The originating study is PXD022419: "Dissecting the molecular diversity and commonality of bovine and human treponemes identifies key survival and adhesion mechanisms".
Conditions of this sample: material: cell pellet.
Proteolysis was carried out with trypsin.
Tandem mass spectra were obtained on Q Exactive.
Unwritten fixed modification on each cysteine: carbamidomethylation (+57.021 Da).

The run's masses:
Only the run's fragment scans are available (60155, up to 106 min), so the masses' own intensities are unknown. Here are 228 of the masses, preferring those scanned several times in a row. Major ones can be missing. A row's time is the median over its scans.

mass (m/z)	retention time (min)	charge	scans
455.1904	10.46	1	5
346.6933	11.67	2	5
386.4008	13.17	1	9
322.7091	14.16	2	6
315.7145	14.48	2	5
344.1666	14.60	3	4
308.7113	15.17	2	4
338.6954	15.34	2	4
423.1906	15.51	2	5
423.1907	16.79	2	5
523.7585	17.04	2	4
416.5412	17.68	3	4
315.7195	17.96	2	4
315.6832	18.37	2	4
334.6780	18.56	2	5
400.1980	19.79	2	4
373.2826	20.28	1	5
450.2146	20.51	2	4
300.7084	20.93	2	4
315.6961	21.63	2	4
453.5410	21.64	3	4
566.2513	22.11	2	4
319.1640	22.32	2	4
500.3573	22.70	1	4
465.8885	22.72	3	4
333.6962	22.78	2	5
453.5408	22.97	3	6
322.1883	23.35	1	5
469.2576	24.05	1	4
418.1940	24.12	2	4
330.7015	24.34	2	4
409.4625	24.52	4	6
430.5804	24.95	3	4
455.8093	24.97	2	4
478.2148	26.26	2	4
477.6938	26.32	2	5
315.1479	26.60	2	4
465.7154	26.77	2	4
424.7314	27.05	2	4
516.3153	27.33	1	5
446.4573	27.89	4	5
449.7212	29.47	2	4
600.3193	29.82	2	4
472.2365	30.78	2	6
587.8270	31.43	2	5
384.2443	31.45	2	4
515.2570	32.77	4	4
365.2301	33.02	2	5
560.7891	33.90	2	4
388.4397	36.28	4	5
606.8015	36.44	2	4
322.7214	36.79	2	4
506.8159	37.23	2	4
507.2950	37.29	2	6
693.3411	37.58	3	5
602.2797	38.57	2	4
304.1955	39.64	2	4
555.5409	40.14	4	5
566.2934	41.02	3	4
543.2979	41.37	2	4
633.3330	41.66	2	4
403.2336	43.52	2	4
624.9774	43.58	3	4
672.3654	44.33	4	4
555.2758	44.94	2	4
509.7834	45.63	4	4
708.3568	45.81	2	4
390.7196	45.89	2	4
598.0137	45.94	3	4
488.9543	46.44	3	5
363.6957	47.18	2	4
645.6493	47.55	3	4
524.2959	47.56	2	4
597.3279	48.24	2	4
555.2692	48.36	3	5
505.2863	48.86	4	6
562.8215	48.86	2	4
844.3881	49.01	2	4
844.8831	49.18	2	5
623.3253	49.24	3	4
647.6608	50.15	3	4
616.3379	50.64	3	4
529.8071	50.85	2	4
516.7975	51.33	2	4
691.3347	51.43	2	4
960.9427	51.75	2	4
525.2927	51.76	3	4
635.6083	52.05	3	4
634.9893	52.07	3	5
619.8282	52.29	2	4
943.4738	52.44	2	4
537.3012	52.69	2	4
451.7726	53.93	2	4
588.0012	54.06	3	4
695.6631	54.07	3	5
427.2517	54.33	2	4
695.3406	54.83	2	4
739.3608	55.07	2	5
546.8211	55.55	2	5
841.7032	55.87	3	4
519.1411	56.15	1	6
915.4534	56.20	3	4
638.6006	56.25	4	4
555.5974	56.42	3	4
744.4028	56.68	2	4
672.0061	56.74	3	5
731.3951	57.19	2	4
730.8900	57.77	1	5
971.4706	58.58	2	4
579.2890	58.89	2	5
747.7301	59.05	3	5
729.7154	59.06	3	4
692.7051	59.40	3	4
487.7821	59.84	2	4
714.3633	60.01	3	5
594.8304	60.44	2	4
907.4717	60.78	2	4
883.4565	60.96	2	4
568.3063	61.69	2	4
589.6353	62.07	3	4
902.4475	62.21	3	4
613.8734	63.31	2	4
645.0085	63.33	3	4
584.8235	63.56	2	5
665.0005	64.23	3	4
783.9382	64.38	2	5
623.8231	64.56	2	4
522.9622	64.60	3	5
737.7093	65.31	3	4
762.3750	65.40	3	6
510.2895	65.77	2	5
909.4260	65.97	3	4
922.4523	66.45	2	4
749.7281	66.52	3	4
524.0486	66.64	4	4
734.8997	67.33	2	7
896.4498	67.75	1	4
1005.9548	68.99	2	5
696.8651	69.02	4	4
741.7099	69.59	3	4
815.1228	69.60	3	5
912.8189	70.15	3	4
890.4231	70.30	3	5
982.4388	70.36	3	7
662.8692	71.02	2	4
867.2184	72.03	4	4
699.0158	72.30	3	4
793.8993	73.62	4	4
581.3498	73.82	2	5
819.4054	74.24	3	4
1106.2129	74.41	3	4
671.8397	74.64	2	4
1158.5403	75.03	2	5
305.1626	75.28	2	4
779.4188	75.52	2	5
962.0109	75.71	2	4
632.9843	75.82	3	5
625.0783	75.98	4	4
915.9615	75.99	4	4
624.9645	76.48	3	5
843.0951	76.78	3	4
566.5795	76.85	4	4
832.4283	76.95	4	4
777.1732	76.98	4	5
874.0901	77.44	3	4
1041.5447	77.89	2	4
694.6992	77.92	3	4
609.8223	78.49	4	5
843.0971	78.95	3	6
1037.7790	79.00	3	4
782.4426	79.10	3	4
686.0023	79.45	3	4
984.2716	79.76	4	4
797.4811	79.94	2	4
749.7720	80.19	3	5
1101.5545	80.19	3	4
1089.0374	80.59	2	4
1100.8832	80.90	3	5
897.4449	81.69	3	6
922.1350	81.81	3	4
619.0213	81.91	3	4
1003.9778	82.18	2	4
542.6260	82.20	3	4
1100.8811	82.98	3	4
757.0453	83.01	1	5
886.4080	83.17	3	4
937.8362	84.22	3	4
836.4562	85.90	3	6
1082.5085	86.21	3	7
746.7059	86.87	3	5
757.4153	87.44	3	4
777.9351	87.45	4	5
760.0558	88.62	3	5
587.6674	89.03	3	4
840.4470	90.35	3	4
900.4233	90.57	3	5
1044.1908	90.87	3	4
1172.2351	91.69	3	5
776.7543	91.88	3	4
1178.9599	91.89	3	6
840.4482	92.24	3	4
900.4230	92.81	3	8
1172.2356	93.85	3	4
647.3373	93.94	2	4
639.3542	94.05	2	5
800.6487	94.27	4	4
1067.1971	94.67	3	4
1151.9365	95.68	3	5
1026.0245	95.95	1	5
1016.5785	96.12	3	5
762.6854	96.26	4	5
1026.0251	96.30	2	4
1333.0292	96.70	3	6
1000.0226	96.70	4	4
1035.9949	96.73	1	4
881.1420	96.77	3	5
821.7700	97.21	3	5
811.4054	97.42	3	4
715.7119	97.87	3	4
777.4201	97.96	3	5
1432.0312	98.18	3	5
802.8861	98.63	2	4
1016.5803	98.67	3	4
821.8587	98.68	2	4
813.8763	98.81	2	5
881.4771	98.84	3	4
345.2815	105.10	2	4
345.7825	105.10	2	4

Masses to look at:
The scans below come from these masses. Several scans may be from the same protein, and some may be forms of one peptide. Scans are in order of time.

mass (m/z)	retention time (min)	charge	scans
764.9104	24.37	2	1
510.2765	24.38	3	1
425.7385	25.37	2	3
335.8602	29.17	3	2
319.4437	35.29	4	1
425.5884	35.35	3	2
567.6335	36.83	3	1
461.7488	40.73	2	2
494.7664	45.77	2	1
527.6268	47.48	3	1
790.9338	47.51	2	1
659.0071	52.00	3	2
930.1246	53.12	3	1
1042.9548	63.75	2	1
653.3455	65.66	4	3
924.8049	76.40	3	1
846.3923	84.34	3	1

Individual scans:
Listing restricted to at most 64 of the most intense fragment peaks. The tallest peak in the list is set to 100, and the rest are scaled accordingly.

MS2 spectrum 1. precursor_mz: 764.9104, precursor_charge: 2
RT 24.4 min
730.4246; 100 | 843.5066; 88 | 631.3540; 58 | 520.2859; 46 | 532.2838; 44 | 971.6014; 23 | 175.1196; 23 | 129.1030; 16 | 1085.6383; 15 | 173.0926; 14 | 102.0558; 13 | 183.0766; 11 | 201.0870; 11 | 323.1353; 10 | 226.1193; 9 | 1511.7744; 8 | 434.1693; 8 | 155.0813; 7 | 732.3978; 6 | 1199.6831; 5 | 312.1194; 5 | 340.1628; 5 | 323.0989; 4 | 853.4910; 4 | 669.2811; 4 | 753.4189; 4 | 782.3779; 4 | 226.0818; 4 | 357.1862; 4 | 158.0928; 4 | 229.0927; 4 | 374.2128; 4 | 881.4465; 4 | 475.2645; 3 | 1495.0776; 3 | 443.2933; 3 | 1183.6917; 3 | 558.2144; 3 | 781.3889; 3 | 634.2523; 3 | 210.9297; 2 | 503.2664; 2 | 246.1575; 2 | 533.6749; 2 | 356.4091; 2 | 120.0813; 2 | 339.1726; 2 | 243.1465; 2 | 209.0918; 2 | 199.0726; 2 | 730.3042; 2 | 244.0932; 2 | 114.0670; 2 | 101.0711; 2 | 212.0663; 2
Assignment: EAENNKLVVGTQAR
Certainty: 99%
From: Urocanate hydratase (hutU, A0A0B7GRK8, Treponema phagedenis)
Peak identities: 730.4246 is y7, 843.5066 is y8, 631.3540 is y6, 532.2838 is y5, 971.6014 is y9, 175.1196 is y1, 1085.6383 is y10, 173.0926 is a2, 102.0558 is a1, 183.0766 is b2-H2O, 201.0870 is b2, 1199.6831 is y11, 312.1194 is b3-H2O, 669.2811 is b6-NH3, 782.3779 is b7-NH3, 226.0818 is int EN-H2O, 357.1862 is y3-NH3, 158.0928 is y1-NH3, 229.0927 is int NN, 374.2128 is y3, 881.4465 is b8-NH3, 475.2645 is y4, 558.2144 is b5, 781.3889 is b7-H2O, 246.1575 is y2, 243.1465 is int NK, 244.0932 is int EN, 101.0711 is imm(Q)

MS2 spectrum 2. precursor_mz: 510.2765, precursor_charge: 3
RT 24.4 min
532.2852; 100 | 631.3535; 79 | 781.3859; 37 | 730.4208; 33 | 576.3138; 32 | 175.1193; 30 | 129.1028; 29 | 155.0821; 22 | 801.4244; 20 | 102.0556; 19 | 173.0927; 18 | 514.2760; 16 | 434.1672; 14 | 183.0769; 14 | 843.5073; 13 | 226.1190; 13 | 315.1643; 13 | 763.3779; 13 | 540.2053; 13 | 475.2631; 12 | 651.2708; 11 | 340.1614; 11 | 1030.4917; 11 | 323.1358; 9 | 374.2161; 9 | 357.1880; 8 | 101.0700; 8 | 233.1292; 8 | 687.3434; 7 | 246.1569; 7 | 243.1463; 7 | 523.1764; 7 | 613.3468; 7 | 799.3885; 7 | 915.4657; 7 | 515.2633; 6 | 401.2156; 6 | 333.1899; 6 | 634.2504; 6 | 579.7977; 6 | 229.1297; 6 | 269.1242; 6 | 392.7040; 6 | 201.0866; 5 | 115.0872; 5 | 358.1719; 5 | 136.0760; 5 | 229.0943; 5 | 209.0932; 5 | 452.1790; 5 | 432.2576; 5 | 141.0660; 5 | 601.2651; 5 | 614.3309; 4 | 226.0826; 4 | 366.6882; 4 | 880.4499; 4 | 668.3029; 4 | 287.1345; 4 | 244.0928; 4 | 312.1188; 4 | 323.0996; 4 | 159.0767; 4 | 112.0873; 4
Same neutral mass as scan 1, at another charge and at about the same time. The peaks in common include scan 1's y1, y2, y3, y4, y5, y6, y7 and y8.
Assignment: EAENNKLVVGTQAR
Certainty: 99%
From: Urocanate hydratase (hutU, A0A0B7GRK8, Treponema phagedenis)
Peak identities: 532.2852 is y5, 631.3535 is y6, 781.3859 is b7-H2O, 730.4208 is y7, 175.1193 is y1, 102.0556 is a1, 173.0927 is a2, 514.2760 is y5-H2O, 183.0769 is b2-H2O, 843.5073 is y8, 540.2053 is b5-H2O, 475.2631 is y4, 374.2161 is y3, 357.1880 is y3-NH3, 101.0700 is imm(Q), 246.1569 is y2, 243.1463 is int NK, 613.3468 is y6-H2O, 799.3885 is b7, 515.2633 is y5-NH3, 229.1297 is y2-NH3, 269.1242 is int GTQ-H2O, 201.0866 is b2, 358.1719 is int GTQA, 229.0943 is int NN, 141.0660 is int GT-H2O, 614.3309 is y6-NH3, 226.0826 is int EN-H2O, 880.4499 is b8-H2O, 668.3029 is b6-H2O, 287.1345 is int GTQ, 244.0928 is int EN, 312.1188 is b3-H2O, 159.0767 is int GT, 112.0873 is imm(R-NH3)
Likely co-fragmented peptide: IPYKDNPQGSVASR/3 at m/z 511.27, with 333.1899 is y3, 432.2576 is y4, 576.3138 is y6, 801.4244 is y8, 915.4657 is y9, 1030.4917 is y10

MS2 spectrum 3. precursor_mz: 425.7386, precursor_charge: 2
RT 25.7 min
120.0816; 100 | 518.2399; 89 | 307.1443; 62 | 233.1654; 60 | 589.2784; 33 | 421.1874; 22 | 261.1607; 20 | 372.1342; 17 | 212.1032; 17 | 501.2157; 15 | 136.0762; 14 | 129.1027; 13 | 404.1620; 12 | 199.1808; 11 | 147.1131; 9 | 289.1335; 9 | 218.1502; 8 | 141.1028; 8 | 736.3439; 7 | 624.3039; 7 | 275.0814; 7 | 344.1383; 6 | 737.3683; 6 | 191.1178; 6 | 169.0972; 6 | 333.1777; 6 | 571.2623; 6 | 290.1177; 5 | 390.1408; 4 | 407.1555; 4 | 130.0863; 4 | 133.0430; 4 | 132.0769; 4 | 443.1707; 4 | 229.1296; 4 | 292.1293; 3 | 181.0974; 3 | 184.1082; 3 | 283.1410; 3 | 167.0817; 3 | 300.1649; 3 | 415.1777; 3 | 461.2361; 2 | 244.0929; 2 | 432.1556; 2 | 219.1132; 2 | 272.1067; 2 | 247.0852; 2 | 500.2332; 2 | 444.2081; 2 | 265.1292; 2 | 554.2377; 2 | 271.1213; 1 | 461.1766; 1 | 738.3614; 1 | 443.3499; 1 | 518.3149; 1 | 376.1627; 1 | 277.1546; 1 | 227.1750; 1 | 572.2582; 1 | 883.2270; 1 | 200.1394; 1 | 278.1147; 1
Assignment: ILYQDAK
Certainty: 90%
From: Urocanate hydratase (hutU, A0A0B7GRK8, Treponema phagedenis)
Peak identities: 136.0762 is imm(Y), 129.1027 is y1-H2O, 199.1808 is a2, 147.1131 is y1, 218.1502 is y2, 624.3039 is y5, 333.1777 is y3, 130.0863 is y1-NH3, 461.2361 is y4, 444.2081 is y4-NH3, 227.1750 is b2, 200.1394 is y2-H2O
Likely co-fragmented peptide: IFAPNCK/2 at m/z 425.22, with 261.1607 is b2, 307.1443 is y2, 421.1874 is y3, 518.2399 is y4, 589.2784 is y5, 736.3439 is y6

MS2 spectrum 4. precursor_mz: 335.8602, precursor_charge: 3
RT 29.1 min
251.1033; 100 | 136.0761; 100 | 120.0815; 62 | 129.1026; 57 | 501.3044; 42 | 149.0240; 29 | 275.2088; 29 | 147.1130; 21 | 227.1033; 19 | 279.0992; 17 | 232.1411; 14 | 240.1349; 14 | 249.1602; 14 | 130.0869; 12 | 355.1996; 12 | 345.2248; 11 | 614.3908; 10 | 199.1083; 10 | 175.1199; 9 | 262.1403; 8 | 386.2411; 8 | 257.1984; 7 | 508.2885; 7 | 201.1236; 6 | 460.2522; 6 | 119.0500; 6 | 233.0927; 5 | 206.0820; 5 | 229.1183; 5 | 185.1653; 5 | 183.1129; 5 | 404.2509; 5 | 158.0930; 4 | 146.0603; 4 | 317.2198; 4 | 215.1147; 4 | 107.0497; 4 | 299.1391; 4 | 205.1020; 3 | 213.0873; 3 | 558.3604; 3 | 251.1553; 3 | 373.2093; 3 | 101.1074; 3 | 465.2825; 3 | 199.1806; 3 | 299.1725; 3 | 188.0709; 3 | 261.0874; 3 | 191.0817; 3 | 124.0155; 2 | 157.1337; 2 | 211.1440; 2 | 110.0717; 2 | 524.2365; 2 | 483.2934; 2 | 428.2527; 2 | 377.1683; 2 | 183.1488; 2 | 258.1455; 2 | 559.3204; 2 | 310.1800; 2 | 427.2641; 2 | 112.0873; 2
Assignment: LDYLPEKK
Certainty: 99%
From: Urocanate hydratase (hutU, A0A0B7GRK8, Treponema phagedenis)
Peak identities: 136.0761 is imm(Y), 129.1026 is y1-H2O, 501.3044 is y4, 275.2088 is y2, 147.1130 is y1, 130.0869 is y1-NH3, 355.1996 is int PEK, 614.3908 is y5, 386.2411 is y3-H2O, 257.1984 is y2-H2O, 201.1236 is a2, 229.1183 is b2, 404.2509 is y3, 251.1553 is y4(2+), 101.1074 is imm(K), 483.2934 is y4-H2O

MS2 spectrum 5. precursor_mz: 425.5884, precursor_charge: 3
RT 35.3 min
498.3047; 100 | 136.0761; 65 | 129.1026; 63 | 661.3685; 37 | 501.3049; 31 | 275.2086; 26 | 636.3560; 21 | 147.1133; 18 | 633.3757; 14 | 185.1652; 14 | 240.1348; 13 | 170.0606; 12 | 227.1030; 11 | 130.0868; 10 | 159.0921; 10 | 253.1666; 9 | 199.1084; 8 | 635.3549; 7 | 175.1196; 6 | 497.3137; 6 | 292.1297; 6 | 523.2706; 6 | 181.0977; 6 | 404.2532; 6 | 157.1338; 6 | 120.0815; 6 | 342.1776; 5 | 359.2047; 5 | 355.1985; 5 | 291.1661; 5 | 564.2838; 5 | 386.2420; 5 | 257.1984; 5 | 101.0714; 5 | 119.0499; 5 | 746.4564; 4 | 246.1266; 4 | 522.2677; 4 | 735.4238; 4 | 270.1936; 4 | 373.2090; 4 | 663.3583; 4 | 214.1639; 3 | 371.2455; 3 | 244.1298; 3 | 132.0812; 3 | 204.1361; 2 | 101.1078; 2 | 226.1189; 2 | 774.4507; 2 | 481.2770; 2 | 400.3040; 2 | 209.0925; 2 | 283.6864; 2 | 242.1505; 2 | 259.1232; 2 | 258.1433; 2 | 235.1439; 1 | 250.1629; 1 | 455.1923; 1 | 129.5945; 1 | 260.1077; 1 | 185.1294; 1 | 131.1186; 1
Relative to scan 4, the neutral mass is about 269.18 Da heavier. Shared peaks include that scan's y1, y2, y3 and y4. Moved by the same mass: scan 4's b2 to 498.3047 (b4 here).
Assignment: IRLDYLPEKK
Certainty: 99%
From: Urocanate hydratase (hutU, A0A0B7GRK8, Treponema phagedenis)
Peak identities: 498.3047 is b4, 136.0761 is imm(Y), 129.1026 is y1-H2O, 661.3685 is b5, 501.3049 is y4, 275.2086 is y2, 147.1133 is y1, 633.3757 is a5, 240.1348 is int EK-H2O, 227.1030 is int PE, 130.0868 is y1-NH3, 253.1666 is b2-NH3, 199.1084 is int PE-CO, 404.2532 is y3, 355.1985 is int PEK, 386.2420 is y3-H2O, 257.1984 is y2-H2O, 746.4564 is a6, 270.1936 is b2, 101.1078 is imm(K), 774.4507 is b6, 481.2770 is b4-NH3, 209.0925 is int PE-H2O, 242.1505 is y4-H2O(2+), 258.1433 is int EK, 129.5945 is y2-NH3(2+)

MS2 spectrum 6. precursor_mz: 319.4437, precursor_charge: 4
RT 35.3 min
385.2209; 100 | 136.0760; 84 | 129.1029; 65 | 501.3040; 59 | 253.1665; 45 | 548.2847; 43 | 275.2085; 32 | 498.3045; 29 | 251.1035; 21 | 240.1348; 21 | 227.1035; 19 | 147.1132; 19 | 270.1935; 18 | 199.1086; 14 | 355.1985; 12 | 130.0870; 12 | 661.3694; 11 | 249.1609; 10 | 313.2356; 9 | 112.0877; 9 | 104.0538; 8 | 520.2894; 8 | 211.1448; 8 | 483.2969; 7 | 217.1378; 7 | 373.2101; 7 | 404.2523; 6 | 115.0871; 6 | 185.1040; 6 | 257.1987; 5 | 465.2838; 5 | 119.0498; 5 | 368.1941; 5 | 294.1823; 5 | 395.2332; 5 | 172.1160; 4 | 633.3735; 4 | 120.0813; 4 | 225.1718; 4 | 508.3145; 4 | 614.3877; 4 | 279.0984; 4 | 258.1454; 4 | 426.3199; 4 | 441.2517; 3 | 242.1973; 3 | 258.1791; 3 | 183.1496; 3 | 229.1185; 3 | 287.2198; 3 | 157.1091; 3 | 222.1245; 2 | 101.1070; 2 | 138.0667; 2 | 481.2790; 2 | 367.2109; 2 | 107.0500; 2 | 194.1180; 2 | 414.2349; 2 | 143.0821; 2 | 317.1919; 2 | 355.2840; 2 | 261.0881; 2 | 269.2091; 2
The same neutral mass as scan 5, in a different charge state and at about the same time. Recurring here: scan 5's b2, b4, b5, y1, y2, y3 and y4.
Assignment: IRLDYLPEKK
Certainty: 98%
From: Urocanate hydratase (hutU, A0A0B7GRK8, Treponema phagedenis)
Peak identities: 385.2209 is int RLD, 136.0760 is imm(Y), 129.1029 is y1-H2O, 501.3040 is y4, 253.1665 is b2-NH3, 548.2847 is int RLDY, 275.2085 is y2, 498.3045 is b4, 251.1035 is int DY-CO, 240.1348 is int EK-H2O, 227.1035 is int PE, 147.1132 is y1, 270.1935 is b2, 199.1086 is int PE-CO, 355.1985 is int PEK, 130.0870 is y1-NH3, 661.3694 is b5, 112.0877 is imm(R-NH3), 211.1448 is int LP, 483.2969 is y4-H2O, 404.2523 is y3, 257.1987 is y2-H2O, 633.3735 is a5, 614.3877 is y5, 279.0984 is int DY, 258.1454 is int EK, 242.1973 is a2, 258.1791 is y2-NH3, 183.1496 is int LP-CO, 229.1185 is int LD, 101.1070 is imm(K), 481.2790 is b4-NH3, 194.1180 is y3-NH3(2+), 355.2840 is a3

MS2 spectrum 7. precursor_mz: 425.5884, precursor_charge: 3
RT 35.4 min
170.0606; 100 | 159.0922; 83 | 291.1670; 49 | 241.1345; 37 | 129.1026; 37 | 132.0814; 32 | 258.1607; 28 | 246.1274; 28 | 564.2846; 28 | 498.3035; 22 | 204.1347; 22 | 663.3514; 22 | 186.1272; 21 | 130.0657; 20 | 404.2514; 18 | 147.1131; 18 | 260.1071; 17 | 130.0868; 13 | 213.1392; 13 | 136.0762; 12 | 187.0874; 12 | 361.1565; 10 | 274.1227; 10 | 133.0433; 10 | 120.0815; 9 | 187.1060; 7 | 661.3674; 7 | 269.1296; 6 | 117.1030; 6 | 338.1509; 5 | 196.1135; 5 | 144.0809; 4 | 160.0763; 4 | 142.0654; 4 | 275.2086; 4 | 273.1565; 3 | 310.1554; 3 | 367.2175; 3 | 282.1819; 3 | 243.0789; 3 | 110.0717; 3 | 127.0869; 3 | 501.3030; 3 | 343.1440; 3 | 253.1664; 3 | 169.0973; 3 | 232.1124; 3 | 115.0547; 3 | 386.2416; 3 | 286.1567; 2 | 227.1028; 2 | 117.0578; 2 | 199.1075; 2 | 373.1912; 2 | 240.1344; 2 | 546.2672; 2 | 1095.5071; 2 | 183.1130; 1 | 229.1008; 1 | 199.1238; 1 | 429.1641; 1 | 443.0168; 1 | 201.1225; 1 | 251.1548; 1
The same precursor as scan 5 and at about the same time. Shared peaks include scan 5's b4, b5, y1, y2, y3 and y4.
Assignment: IRLDYLPEKK
Certainty: 90%
From: Urocanate hydratase (hutU, A0A0B7GRK8, Treponema phagedenis)
Peak identities: 129.1026 is y1-H2O, 498.3035 is b4, 404.2514 is y3, 147.1131 is y1, 130.0868 is y1-NH3, 136.0762 is imm(Y), 661.3674 is b5, 275.2086 is y2, 127.0869 is b2-NH3(2+), 501.3030 is y4, 253.1664 is b2-NH3, 386.2416 is y3-H2O, 251.1548 is y4(2+)

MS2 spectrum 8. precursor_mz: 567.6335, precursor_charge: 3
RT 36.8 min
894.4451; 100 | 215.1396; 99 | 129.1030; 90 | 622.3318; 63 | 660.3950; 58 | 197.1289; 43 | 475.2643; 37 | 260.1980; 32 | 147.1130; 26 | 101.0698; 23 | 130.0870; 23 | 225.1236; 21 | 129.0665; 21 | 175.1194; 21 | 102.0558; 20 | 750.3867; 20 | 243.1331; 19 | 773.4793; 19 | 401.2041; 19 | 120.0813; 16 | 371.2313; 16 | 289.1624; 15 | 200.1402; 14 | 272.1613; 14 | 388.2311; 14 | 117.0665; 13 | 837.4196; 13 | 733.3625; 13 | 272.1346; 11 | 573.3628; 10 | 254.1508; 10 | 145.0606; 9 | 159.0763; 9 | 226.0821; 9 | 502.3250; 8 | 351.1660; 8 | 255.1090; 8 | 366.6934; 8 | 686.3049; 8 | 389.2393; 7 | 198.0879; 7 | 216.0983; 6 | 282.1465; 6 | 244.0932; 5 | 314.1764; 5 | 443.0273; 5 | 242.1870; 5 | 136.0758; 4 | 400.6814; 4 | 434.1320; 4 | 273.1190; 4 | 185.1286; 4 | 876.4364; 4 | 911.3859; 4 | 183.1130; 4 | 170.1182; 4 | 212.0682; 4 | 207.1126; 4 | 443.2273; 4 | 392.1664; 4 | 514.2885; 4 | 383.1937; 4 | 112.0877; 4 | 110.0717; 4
Assignment: AKNEENNQISALELK
Certainty: 99%
From: endopeptidase La (FUT82_01000, A0AAE6M5Z7, Treponema phagedenis)
Peak identities: 129.1030 is y1-H2O, 660.3950 is y6, 260.1980 is y2, 147.1130 is y1, 101.0698 is imm(Q), 130.0870 is y1-NH3, 102.0558 is imm(E), 773.4793 is y7, 401.2041 is int SALE, 371.2313 is y3-H2O, 200.1402 is b2, 272.1613 is int ISA, 573.3628 is y5, 254.1508 is int ISA-H2O, 502.3250 is y4, 389.2393 is y3, 242.1870 is y2-H2O, 400.6814 is b7(2+), 911.3859 is b8-NH3, 183.1130 is b2-NH3, 443.2273 is b4, 392.1664 is b7-NH3(2+)

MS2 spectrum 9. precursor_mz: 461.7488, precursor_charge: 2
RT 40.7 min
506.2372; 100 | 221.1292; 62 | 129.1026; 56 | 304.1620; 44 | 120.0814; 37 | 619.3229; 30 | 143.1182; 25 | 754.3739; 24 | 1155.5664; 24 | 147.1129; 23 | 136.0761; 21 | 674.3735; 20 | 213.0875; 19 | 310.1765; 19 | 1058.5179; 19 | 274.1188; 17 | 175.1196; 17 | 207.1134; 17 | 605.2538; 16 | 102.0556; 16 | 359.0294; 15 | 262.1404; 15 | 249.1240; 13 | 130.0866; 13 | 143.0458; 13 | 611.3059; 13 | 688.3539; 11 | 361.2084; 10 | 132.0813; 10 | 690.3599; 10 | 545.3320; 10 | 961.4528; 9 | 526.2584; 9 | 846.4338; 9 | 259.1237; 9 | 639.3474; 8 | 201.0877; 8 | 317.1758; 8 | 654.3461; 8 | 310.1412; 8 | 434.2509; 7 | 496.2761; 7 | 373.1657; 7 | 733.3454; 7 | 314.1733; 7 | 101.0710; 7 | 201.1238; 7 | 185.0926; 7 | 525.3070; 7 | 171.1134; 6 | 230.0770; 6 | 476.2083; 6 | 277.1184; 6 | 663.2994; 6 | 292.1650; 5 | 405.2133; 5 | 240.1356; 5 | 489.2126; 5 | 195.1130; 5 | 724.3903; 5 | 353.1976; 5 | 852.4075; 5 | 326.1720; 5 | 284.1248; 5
Assignment: TFEALVDK
Certainty: 99%
From: Urocanate hydratase (hutU, A0A0B7GRK8, Treponema phagedenis)
Peak identities: 221.1292 is a2, 129.1026 is y1-H2O, 120.0814 is imm(F), 147.1129 is y1, 674.3735 is y6, 102.0556 is imm(E), 262.1404 is y2, 249.1240 is b2, 130.0866 is y1-NH3, 361.2084 is y3, 545.3320 is y5, 314.1733 is int EAL
Likely co-fragmented peptide: RSFDIAPPDLKEGDER/4 at m/z 461.99, with 175.1196 is y1, 304.1620 is y2, 476.2083 is y4, 506.2372 is b4, 605.2538 is y5, 619.3229 is b5, 690.3599 is b6, 733.3454 is y6, 846.4338 is y7, 1058.5179 is y9, 1155.5664 is y10

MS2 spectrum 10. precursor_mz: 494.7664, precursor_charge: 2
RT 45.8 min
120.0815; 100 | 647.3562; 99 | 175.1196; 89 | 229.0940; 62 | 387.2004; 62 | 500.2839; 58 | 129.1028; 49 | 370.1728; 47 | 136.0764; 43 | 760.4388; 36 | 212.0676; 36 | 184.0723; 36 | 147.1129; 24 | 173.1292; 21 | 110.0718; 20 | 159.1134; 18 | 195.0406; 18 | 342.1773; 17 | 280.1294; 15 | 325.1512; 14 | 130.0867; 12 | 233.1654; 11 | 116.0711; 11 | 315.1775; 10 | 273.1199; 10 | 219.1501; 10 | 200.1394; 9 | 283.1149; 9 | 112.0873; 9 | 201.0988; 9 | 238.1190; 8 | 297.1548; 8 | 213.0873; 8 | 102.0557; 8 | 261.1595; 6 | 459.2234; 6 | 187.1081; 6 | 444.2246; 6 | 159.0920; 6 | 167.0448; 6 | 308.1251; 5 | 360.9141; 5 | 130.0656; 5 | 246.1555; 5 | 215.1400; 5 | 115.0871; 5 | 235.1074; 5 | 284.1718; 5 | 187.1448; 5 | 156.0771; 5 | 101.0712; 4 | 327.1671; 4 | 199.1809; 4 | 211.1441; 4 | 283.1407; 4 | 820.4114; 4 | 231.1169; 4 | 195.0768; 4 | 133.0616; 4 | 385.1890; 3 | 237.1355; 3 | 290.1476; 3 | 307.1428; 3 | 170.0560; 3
Assignment: NNLFLPDR
Certainty: 99%
From: endopeptidase La (FUT82_01000, A0AAE6M5Z7, Treponema phagedenis)
Peak identities: 120.0815 is imm(F), 647.3562 is y5, 175.1196 is y1, 229.0940 is b2, 387.2004 is y3, 500.2839 is y4, 370.1728 is y3-NH3, 760.4388 is y6, 212.0676 is b2-NH3, 342.1773 is b3, 325.1512 is b3-NH3, 233.1654 is int LF-CO, 315.1775 is y5-H2O(2+), 273.1199 is y2-NH3, 112.0873 is imm(R-NH3), 201.0988 is a2, 213.0873 is int PD, 261.1595 is int LF, 211.1441 is int LP, 290.1476 is y2

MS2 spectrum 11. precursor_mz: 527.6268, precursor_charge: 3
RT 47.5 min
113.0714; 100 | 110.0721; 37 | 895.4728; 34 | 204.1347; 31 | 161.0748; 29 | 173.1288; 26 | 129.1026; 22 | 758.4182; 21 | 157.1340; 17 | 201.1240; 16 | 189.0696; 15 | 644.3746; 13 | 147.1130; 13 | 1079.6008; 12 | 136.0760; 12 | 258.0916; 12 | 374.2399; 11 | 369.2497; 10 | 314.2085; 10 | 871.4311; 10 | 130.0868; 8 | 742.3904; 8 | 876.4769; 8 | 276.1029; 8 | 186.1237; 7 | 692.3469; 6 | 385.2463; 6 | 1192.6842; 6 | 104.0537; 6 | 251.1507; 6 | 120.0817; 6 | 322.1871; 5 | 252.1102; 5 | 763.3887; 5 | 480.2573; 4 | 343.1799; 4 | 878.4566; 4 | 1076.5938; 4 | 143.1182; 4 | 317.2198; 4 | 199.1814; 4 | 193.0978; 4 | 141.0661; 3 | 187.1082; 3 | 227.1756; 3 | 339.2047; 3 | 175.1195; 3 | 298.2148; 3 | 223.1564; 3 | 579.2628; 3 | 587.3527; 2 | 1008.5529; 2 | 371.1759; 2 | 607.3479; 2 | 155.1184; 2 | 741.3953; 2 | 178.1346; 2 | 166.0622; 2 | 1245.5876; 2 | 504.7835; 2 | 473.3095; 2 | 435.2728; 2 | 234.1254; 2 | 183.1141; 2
Assignment: GMSLIALHNGGGVGIGK
Certainty: 99%
From: Urocanate hydratase (hutU, A0A0B7GRK8, Treponema phagedenis)
Peak identities: 110.0721 is imm(H), 895.4728 is y10, 204.1347 is y2, 161.0748 is a2, 173.1288 is int SL-CO, 129.1026 is y1-H2O, 758.4182 is y9, 201.1240 is int SL, 189.0696 is b2, 644.3746 is y8, 147.1130 is y1, 1079.6008 is y12, 258.0916 is b3-H2O, 374.2399 is y4, 314.2085 is int SLI, 130.0868 is y1-NH3, 276.1029 is b3, 186.1237 is y2-H2O, 385.2463 is int SLIA, 1192.6842 is y13, 104.0537 is imm(M), 251.1507 is int LH, 322.1871 is int ALH, 252.1102 is int HN, 878.4566 is y10-NH3, 317.2198 is y3, 199.1814 is int LI-CO, 187.1082 is y2-NH3, 227.1756 is int LI, 298.2148 is int LIA, 223.1564 is int LH-CO, 587.3527 is y7, 1008.5529 is y11, 371.1759 is b4-H2O, 741.3953 is y9-NH3, 504.7835 is y11(2+), 473.3095 is y5, 435.2728 is int IALH, 183.1141 is int SL-H2O

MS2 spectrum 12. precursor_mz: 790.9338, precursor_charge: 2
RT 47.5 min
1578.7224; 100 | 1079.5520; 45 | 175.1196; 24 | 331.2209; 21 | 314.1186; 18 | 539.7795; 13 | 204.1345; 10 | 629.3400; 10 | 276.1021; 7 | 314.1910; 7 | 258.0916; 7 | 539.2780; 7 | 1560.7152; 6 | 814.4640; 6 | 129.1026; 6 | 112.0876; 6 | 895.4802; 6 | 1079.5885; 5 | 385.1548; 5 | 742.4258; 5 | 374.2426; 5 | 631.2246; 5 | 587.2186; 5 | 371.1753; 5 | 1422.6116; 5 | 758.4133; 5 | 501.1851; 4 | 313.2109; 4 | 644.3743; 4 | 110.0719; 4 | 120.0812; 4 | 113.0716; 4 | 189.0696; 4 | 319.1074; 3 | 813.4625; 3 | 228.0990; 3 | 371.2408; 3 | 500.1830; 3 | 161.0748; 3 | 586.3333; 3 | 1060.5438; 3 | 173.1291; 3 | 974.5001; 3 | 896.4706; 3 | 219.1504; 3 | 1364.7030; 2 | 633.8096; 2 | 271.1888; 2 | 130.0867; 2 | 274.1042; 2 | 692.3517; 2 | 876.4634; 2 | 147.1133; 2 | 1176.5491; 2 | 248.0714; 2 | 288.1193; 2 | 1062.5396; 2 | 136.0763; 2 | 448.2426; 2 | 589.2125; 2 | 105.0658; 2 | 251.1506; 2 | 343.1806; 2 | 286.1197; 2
Same neutral mass as scan 11, in a different charge state and at about the same time. Shared peaks include scan 11's b2, b3, y1, y2, y4, y8, y9 and y10.
Assignment: GMSLIALHNGGGVGIGK
Certainty: 99%
From: Urocanate hydratase (hutU, A0A0B7GRK8, Treponema phagedenis)
Peak identities: 204.1345 is y2, 276.1021 is b3, 258.0916 is b3-H2O, 129.1026 is y1-H2O, 895.4802 is y10, 374.2426 is y4, 371.1753 is b4-H2O, 758.4133 is y9, 644.3743 is y8, 110.0719 is imm(H), 189.0696 is b2, 161.0748 is a2, 130.0867 is y1-NH3, 147.1133 is y1, 448.2426 is y10(2+)

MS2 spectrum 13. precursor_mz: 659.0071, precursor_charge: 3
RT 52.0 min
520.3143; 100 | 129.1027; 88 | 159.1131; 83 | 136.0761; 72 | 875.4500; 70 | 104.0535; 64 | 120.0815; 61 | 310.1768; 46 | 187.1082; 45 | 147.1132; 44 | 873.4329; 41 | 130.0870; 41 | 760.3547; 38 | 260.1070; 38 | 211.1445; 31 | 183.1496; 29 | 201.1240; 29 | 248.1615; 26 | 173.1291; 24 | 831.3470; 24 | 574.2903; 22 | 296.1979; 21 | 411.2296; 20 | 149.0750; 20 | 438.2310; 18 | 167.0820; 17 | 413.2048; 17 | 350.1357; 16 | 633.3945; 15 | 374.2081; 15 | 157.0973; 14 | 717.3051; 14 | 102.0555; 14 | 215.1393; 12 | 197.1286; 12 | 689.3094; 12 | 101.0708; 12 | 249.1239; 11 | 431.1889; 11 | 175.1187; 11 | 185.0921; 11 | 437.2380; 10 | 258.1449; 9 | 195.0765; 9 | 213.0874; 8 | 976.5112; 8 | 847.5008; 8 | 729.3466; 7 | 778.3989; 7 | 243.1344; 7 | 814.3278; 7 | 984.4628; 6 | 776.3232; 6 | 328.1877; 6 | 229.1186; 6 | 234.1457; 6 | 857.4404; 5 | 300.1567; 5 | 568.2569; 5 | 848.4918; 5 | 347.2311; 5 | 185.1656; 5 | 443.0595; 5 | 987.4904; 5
Assignment: NTKDEENPSLDVIPLYK
Certainty: 90%
From: endopeptidase La (FUT82_01000, A0AAE6M5Z7, Treponema phagedenis)
Peak identities: 520.3143 is y4, 129.1027 is y1-H2O, 136.0761 is imm(Y), 310.1768 is y2, 147.1132 is y1, 130.0870 is y1-NH3, 831.3470 is b7, 413.2048 is int PSLD, 633.3945 is y5, 374.2081 is int PLY, 717.3051 is b6, 102.0555 is imm(E), 689.3094 is a6, 847.5008 is y7, 814.3278 is b7-NH3, 328.1877 is int LDV

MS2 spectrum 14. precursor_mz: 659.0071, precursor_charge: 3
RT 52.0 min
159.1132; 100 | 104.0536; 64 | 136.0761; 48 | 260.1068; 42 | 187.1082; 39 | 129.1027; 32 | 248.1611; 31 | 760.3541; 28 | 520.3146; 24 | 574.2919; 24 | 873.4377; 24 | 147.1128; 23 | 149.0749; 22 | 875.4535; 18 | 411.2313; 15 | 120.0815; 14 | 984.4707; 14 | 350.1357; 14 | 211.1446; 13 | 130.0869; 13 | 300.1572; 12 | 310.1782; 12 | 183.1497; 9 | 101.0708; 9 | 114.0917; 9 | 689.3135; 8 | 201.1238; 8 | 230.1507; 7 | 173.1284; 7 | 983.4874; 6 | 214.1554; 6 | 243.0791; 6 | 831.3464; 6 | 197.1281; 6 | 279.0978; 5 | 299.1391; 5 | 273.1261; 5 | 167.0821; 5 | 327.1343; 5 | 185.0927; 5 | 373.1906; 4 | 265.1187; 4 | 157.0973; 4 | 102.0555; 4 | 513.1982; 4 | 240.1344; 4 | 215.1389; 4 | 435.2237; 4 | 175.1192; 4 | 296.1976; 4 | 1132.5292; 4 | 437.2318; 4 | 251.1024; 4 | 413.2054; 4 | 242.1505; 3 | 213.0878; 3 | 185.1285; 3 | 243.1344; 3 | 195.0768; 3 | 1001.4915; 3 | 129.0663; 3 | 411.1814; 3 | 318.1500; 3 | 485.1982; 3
The same precursor as scan 13 and at about the same time. Recurring here: scan 13's b7, y1, y2 and y4.
Assignment: NTKDEENPSLDVIPLYK
Certainty: 90%
From: endopeptidase La (FUT82_01000, A0AAE6M5Z7, Treponema phagedenis)
Peak identities: 136.0761 is imm(Y), 129.1027 is y1-H2O, 520.3146 is y4, 147.1128 is y1, 130.0869 is y1-NH3, 310.1782 is y2, 831.3464 is b7, 102.0555 is imm(E)
Likely co-fragmented peptide: SVMQIADYYTK/2 at m/z 659.82, with 187.1082 is b2, 248.1611 is y2, 318.1500 is b3, 689.3135 is y5, 760.3541 is y6, 873.4377 is y7, 1001.4915 is y8, 1132.5292 is y9

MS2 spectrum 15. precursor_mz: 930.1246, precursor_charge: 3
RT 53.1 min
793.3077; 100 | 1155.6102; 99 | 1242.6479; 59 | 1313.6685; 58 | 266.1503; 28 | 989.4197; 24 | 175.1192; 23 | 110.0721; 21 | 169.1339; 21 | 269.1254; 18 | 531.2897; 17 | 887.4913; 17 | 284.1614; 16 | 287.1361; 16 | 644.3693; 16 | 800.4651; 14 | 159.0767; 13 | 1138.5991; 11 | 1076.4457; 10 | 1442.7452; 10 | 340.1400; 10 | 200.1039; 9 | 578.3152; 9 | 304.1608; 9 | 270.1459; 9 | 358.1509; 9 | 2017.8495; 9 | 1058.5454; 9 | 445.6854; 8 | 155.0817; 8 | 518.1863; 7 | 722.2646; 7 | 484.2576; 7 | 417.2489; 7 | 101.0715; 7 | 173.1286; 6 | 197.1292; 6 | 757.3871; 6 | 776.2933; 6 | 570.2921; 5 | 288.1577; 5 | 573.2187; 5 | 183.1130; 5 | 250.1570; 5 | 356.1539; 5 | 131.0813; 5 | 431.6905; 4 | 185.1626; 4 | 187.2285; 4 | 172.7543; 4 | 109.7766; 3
Assignment: GYHCFGAPVSISAQASPGNSGVINIER
Certainty: 99%
From: endopeptidase La (FUT82_01000, A0AAE6M5Z7, Treponema phagedenis)
Peak identities: 793.3077 is b7, 1155.6102 is y11, 1242.6479 is y12, 1313.6685 is y13, 266.1503 is y4(2+), 989.4197 is b9, 175.1192 is y1, 110.0721 is imm(H), 169.1339 is int PV-CO, 269.1254 is int PGN, 531.2897 is y4, 887.4913 is y8, 284.1614 is int PVS, 287.1361 is y2-NH3, 644.3693 is y5, 800.4651 is y7, 159.0767 is int SA, 1138.5991 is y11-NH3, 1076.4457 is b10, 340.1400 is b3-H2O, 200.1039 is int AQ, 578.3152 is y11(2+), 304.1608 is y2, 270.1459 is int SIS-H2O, 358.1509 is b3, 1058.5454 is y10, 445.6854 is b8(2+), 155.0817 is int PG, 518.1863 is b4, 722.2646 is b6, 417.2489 is y3, 101.0715 is imm(Q), 197.1292 is int PV, 288.1577 is int SIS, 356.1539 is int SPGN, 131.0813 is int SA-CO

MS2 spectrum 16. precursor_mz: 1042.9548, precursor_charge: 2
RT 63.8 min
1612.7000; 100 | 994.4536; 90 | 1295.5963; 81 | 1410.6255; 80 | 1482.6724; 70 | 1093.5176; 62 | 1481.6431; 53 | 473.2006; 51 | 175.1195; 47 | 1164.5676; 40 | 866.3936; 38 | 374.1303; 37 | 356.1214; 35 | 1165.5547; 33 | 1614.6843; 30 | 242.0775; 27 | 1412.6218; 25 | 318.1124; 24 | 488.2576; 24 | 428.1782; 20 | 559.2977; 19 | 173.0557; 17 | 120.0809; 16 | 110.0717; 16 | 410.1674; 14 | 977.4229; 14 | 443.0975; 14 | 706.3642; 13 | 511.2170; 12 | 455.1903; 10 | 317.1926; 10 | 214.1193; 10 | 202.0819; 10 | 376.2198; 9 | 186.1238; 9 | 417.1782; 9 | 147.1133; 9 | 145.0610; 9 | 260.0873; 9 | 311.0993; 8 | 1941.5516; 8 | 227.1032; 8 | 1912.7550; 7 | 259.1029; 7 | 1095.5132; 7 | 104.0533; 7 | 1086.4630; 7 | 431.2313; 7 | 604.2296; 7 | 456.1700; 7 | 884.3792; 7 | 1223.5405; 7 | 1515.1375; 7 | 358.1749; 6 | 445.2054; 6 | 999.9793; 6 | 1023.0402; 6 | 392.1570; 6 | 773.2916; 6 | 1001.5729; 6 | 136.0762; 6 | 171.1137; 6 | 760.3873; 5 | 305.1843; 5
Assignment: DGSNVMADMAVQCFAGNAAR
Certainty: 99%
From: Urocanate hydratase (hutU, A0A0B7GRK8, Treponema phagedenis)
Peak identities: 1612.7000 is y15, 994.4536 is y9, 1295.5963 is y12, 1410.6255 is y13, 1093.5176 is y10, 473.2006 is b5, 175.1195 is y1, 1164.5676 is y11, 866.3936 is y8, 374.1303 is b4, 356.1214 is b4-H2O, 242.0775 is b3-H2O, 318.1124 is int MAD, 488.2576 is y5, 559.2977 is y6, 173.0557 is b2, 120.0809 is imm(F), 977.4229 is y9-NH3, 706.3642 is y7, 455.1903 is b5-H2O, 317.1926 is y3, 214.1193 is int NV, 202.0819 is int SN, 186.1238 is int NV-CO, 417.1782 is int VMAD, 145.0610 is a2, 260.0873 is b3, 259.1029 is int GSN, 104.0533 is imm(M), 431.2313 is y4, 456.1700 is b5-NH3, 358.1749 is int GSNV, 445.2054 is a5, 171.1137 is int AV

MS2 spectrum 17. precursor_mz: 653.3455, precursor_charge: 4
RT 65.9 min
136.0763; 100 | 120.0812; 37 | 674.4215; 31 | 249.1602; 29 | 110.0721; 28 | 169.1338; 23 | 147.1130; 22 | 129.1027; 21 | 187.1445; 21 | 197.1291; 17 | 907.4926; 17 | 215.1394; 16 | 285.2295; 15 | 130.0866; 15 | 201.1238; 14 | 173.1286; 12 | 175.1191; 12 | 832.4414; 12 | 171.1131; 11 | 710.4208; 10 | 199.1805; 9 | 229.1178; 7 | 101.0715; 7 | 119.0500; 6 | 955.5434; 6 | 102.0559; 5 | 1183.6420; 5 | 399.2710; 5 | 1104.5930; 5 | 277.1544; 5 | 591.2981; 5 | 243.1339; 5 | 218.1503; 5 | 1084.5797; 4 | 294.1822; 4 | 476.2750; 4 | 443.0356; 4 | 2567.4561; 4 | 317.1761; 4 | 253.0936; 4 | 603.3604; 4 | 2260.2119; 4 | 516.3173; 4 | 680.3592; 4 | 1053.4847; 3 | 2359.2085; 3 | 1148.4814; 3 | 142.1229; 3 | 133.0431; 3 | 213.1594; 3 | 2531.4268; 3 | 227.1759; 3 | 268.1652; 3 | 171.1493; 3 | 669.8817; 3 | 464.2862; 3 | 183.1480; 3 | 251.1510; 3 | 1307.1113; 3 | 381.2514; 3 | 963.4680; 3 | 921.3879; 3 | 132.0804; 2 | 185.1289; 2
Assignment: YLEVLHDDETLVVESGHPLGIFK
Certainty: 90%
From: Urocanate hydratase (hutU, A0A0B7GRK8, Treponema phagedenis)
Peak identities: 136.0763 is imm(Y), 120.0812 is imm(F), 674.4215 is y6, 249.1602 is a2, 110.0721 is imm(H), 147.1130 is y1, 129.1027 is y1-H2O, 187.1445 is int TL-CO, 197.1291 is int TL-H2O, 215.1394 is int TL, 130.0866 is y1-NH3, 201.1238 is int EV-CO, 171.1131 is int LG, 229.1178 is int EV, 955.5434 is y9, 102.0559 is imm(E), 1183.6420 is y11, 277.1544 is b2, 243.1339 is int LE, 1084.5797 is y10, 294.1822 is y2, 253.0936 is int HD, 213.1594 is int VL, 268.1652 is int PLG, 464.2862 is y4, 251.1510 is int LH, 381.2514 is int PLGI

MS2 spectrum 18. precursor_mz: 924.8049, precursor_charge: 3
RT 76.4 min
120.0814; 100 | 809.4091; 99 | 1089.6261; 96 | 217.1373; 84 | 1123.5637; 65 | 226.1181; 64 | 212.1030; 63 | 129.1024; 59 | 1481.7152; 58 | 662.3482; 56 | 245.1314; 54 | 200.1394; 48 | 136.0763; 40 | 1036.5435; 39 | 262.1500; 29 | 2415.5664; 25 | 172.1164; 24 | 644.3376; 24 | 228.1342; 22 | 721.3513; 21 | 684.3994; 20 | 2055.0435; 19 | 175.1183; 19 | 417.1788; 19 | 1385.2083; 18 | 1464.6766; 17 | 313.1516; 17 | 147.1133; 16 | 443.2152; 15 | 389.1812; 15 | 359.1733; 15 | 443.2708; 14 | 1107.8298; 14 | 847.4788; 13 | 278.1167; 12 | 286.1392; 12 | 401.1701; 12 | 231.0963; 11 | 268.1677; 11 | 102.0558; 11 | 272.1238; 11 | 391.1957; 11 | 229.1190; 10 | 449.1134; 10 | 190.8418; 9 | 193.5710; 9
Assignment: SDKNYIITENLPNFSNLFGTIESR
Certainty: 90%
From: endopeptidase La (FUT82_01000, A0AAE6M5Z7, Treponema phagedenis)
Peak identities: 120.0814 is imm(F), 809.4091 is y7, 1123.5637 is y10, 212.1030 is int PN, 1481.7152 is y13, 662.3482 is y6, 200.1394 is int NL-CO, 136.0763 is imm(Y), 1036.5435 is y9, 262.1500 is y2, 644.3376 is y6-H2O, 228.1342 is int NL, 721.3513 is b6, 175.1183 is y1, 313.1516 is b3-H2O, 231.0963 is int TE, 102.0558 is imm(E), 391.1957 is y3

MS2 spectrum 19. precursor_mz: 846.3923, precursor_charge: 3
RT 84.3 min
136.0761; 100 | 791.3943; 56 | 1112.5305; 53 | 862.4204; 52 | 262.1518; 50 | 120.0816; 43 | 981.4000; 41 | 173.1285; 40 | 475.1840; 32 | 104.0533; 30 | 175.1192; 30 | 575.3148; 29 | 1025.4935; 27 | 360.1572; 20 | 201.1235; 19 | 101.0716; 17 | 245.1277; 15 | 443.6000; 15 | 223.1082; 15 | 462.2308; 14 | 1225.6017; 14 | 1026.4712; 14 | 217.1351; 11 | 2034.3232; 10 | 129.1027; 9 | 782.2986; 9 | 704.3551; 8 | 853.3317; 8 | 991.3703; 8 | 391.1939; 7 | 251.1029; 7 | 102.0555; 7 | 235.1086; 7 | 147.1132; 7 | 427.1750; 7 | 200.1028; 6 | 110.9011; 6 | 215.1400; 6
Assignment: SLPFDDSGYAQMLSYASELAESR
Certainty: 99%
From: endopeptidase La (FUT82_01000, A0AAE6M5Z7, Treponema phagedenis)
Peak identities: 136.0761 is imm(Y), 791.3943 is y7, 1112.5305 is y10, 862.4204 is y8, 262.1518 is y2, 120.0816 is imm(F), 173.1285 is a2, 475.1840 is int PFDD, 104.0533 is imm(M), 175.1192 is y1, 575.3148 is y5, 1025.4935 is y9, 360.1572 is int PFD, 201.1235 is b2, 101.0716 is imm(Q), 245.1277 is y2-NH3, 223.1082 is y4-NH3(2+), 462.2308 is y4, 1225.6017 is y11, 704.3551 is y6, 391.1939 is y3, 251.1029 is int SY, 102.0555 is imm(E), 235.1086 is int YA, 200.1028 is int AQ

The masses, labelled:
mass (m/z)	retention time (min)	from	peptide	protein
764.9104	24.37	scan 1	EAENNKLVVGTQAR	hutU
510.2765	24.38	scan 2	EAENNKLVVGTQAR	hutU
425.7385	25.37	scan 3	ILYQDAK	hutU
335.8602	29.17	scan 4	LDYLPEKK	hutU
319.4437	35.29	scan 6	IRLDYLPEKK	hutU
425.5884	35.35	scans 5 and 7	IRLDYLPEKK	hutU
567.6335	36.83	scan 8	AKNEENNQISALELK	endopeptidase La (A0AAE6M5Z7)
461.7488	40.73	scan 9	TFEALVDK	hutU
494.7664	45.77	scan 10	NNLFLPDR	endopeptidase La (A0AAE6M5Z7)
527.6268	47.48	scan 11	GMSLIALHNGGGVGIGK	hutU
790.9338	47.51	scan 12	GMSLIALHNGGGVGIGK	hutU
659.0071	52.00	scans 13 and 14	NTKDEENPSLDVIPLYK	endopeptidase La (A0AAE6M5Z7)
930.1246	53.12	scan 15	GYHCFGAPVSISAQASPGNSGVINIER	endopeptidase La (A0AAE6M5Z7)
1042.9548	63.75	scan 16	DGSNVMADMAVQCFAGNAAR	hutU
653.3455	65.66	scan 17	YLEVLHDDETLVVESGHPLGIFK	hutU
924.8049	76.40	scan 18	SDKNYIITENLPNFSNLFGTIESR	endopeptidase La (A0AAE6M5Z7)
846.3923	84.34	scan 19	SLPFDDSGYAQMLSYASELAESR	endopeptidase La (A0AAE6M5Z7)

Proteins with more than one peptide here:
- Scans 1, 2, 3, 4, 5, 6, 7, 9, 11, 12, 16 and 17: 8 peptides of Urocanate hydratase (hutU, A0A0B7GRK8, Treponema phagedenis). These scans cover residues 13-22, 146-168, 374-381, 492-512 and 557-593 of its 671 residues.
- Scans 8, 10, 13, 14, 15, 18 and 19: 6 peptides of endopeptidase La (FUT82_01000, A0AAE6M5Z7, Treponema phagedenis). These scans cover residues 158-172, 182-198, 340-363, 498-520, 602-628 and 747-754 of its 807 residues.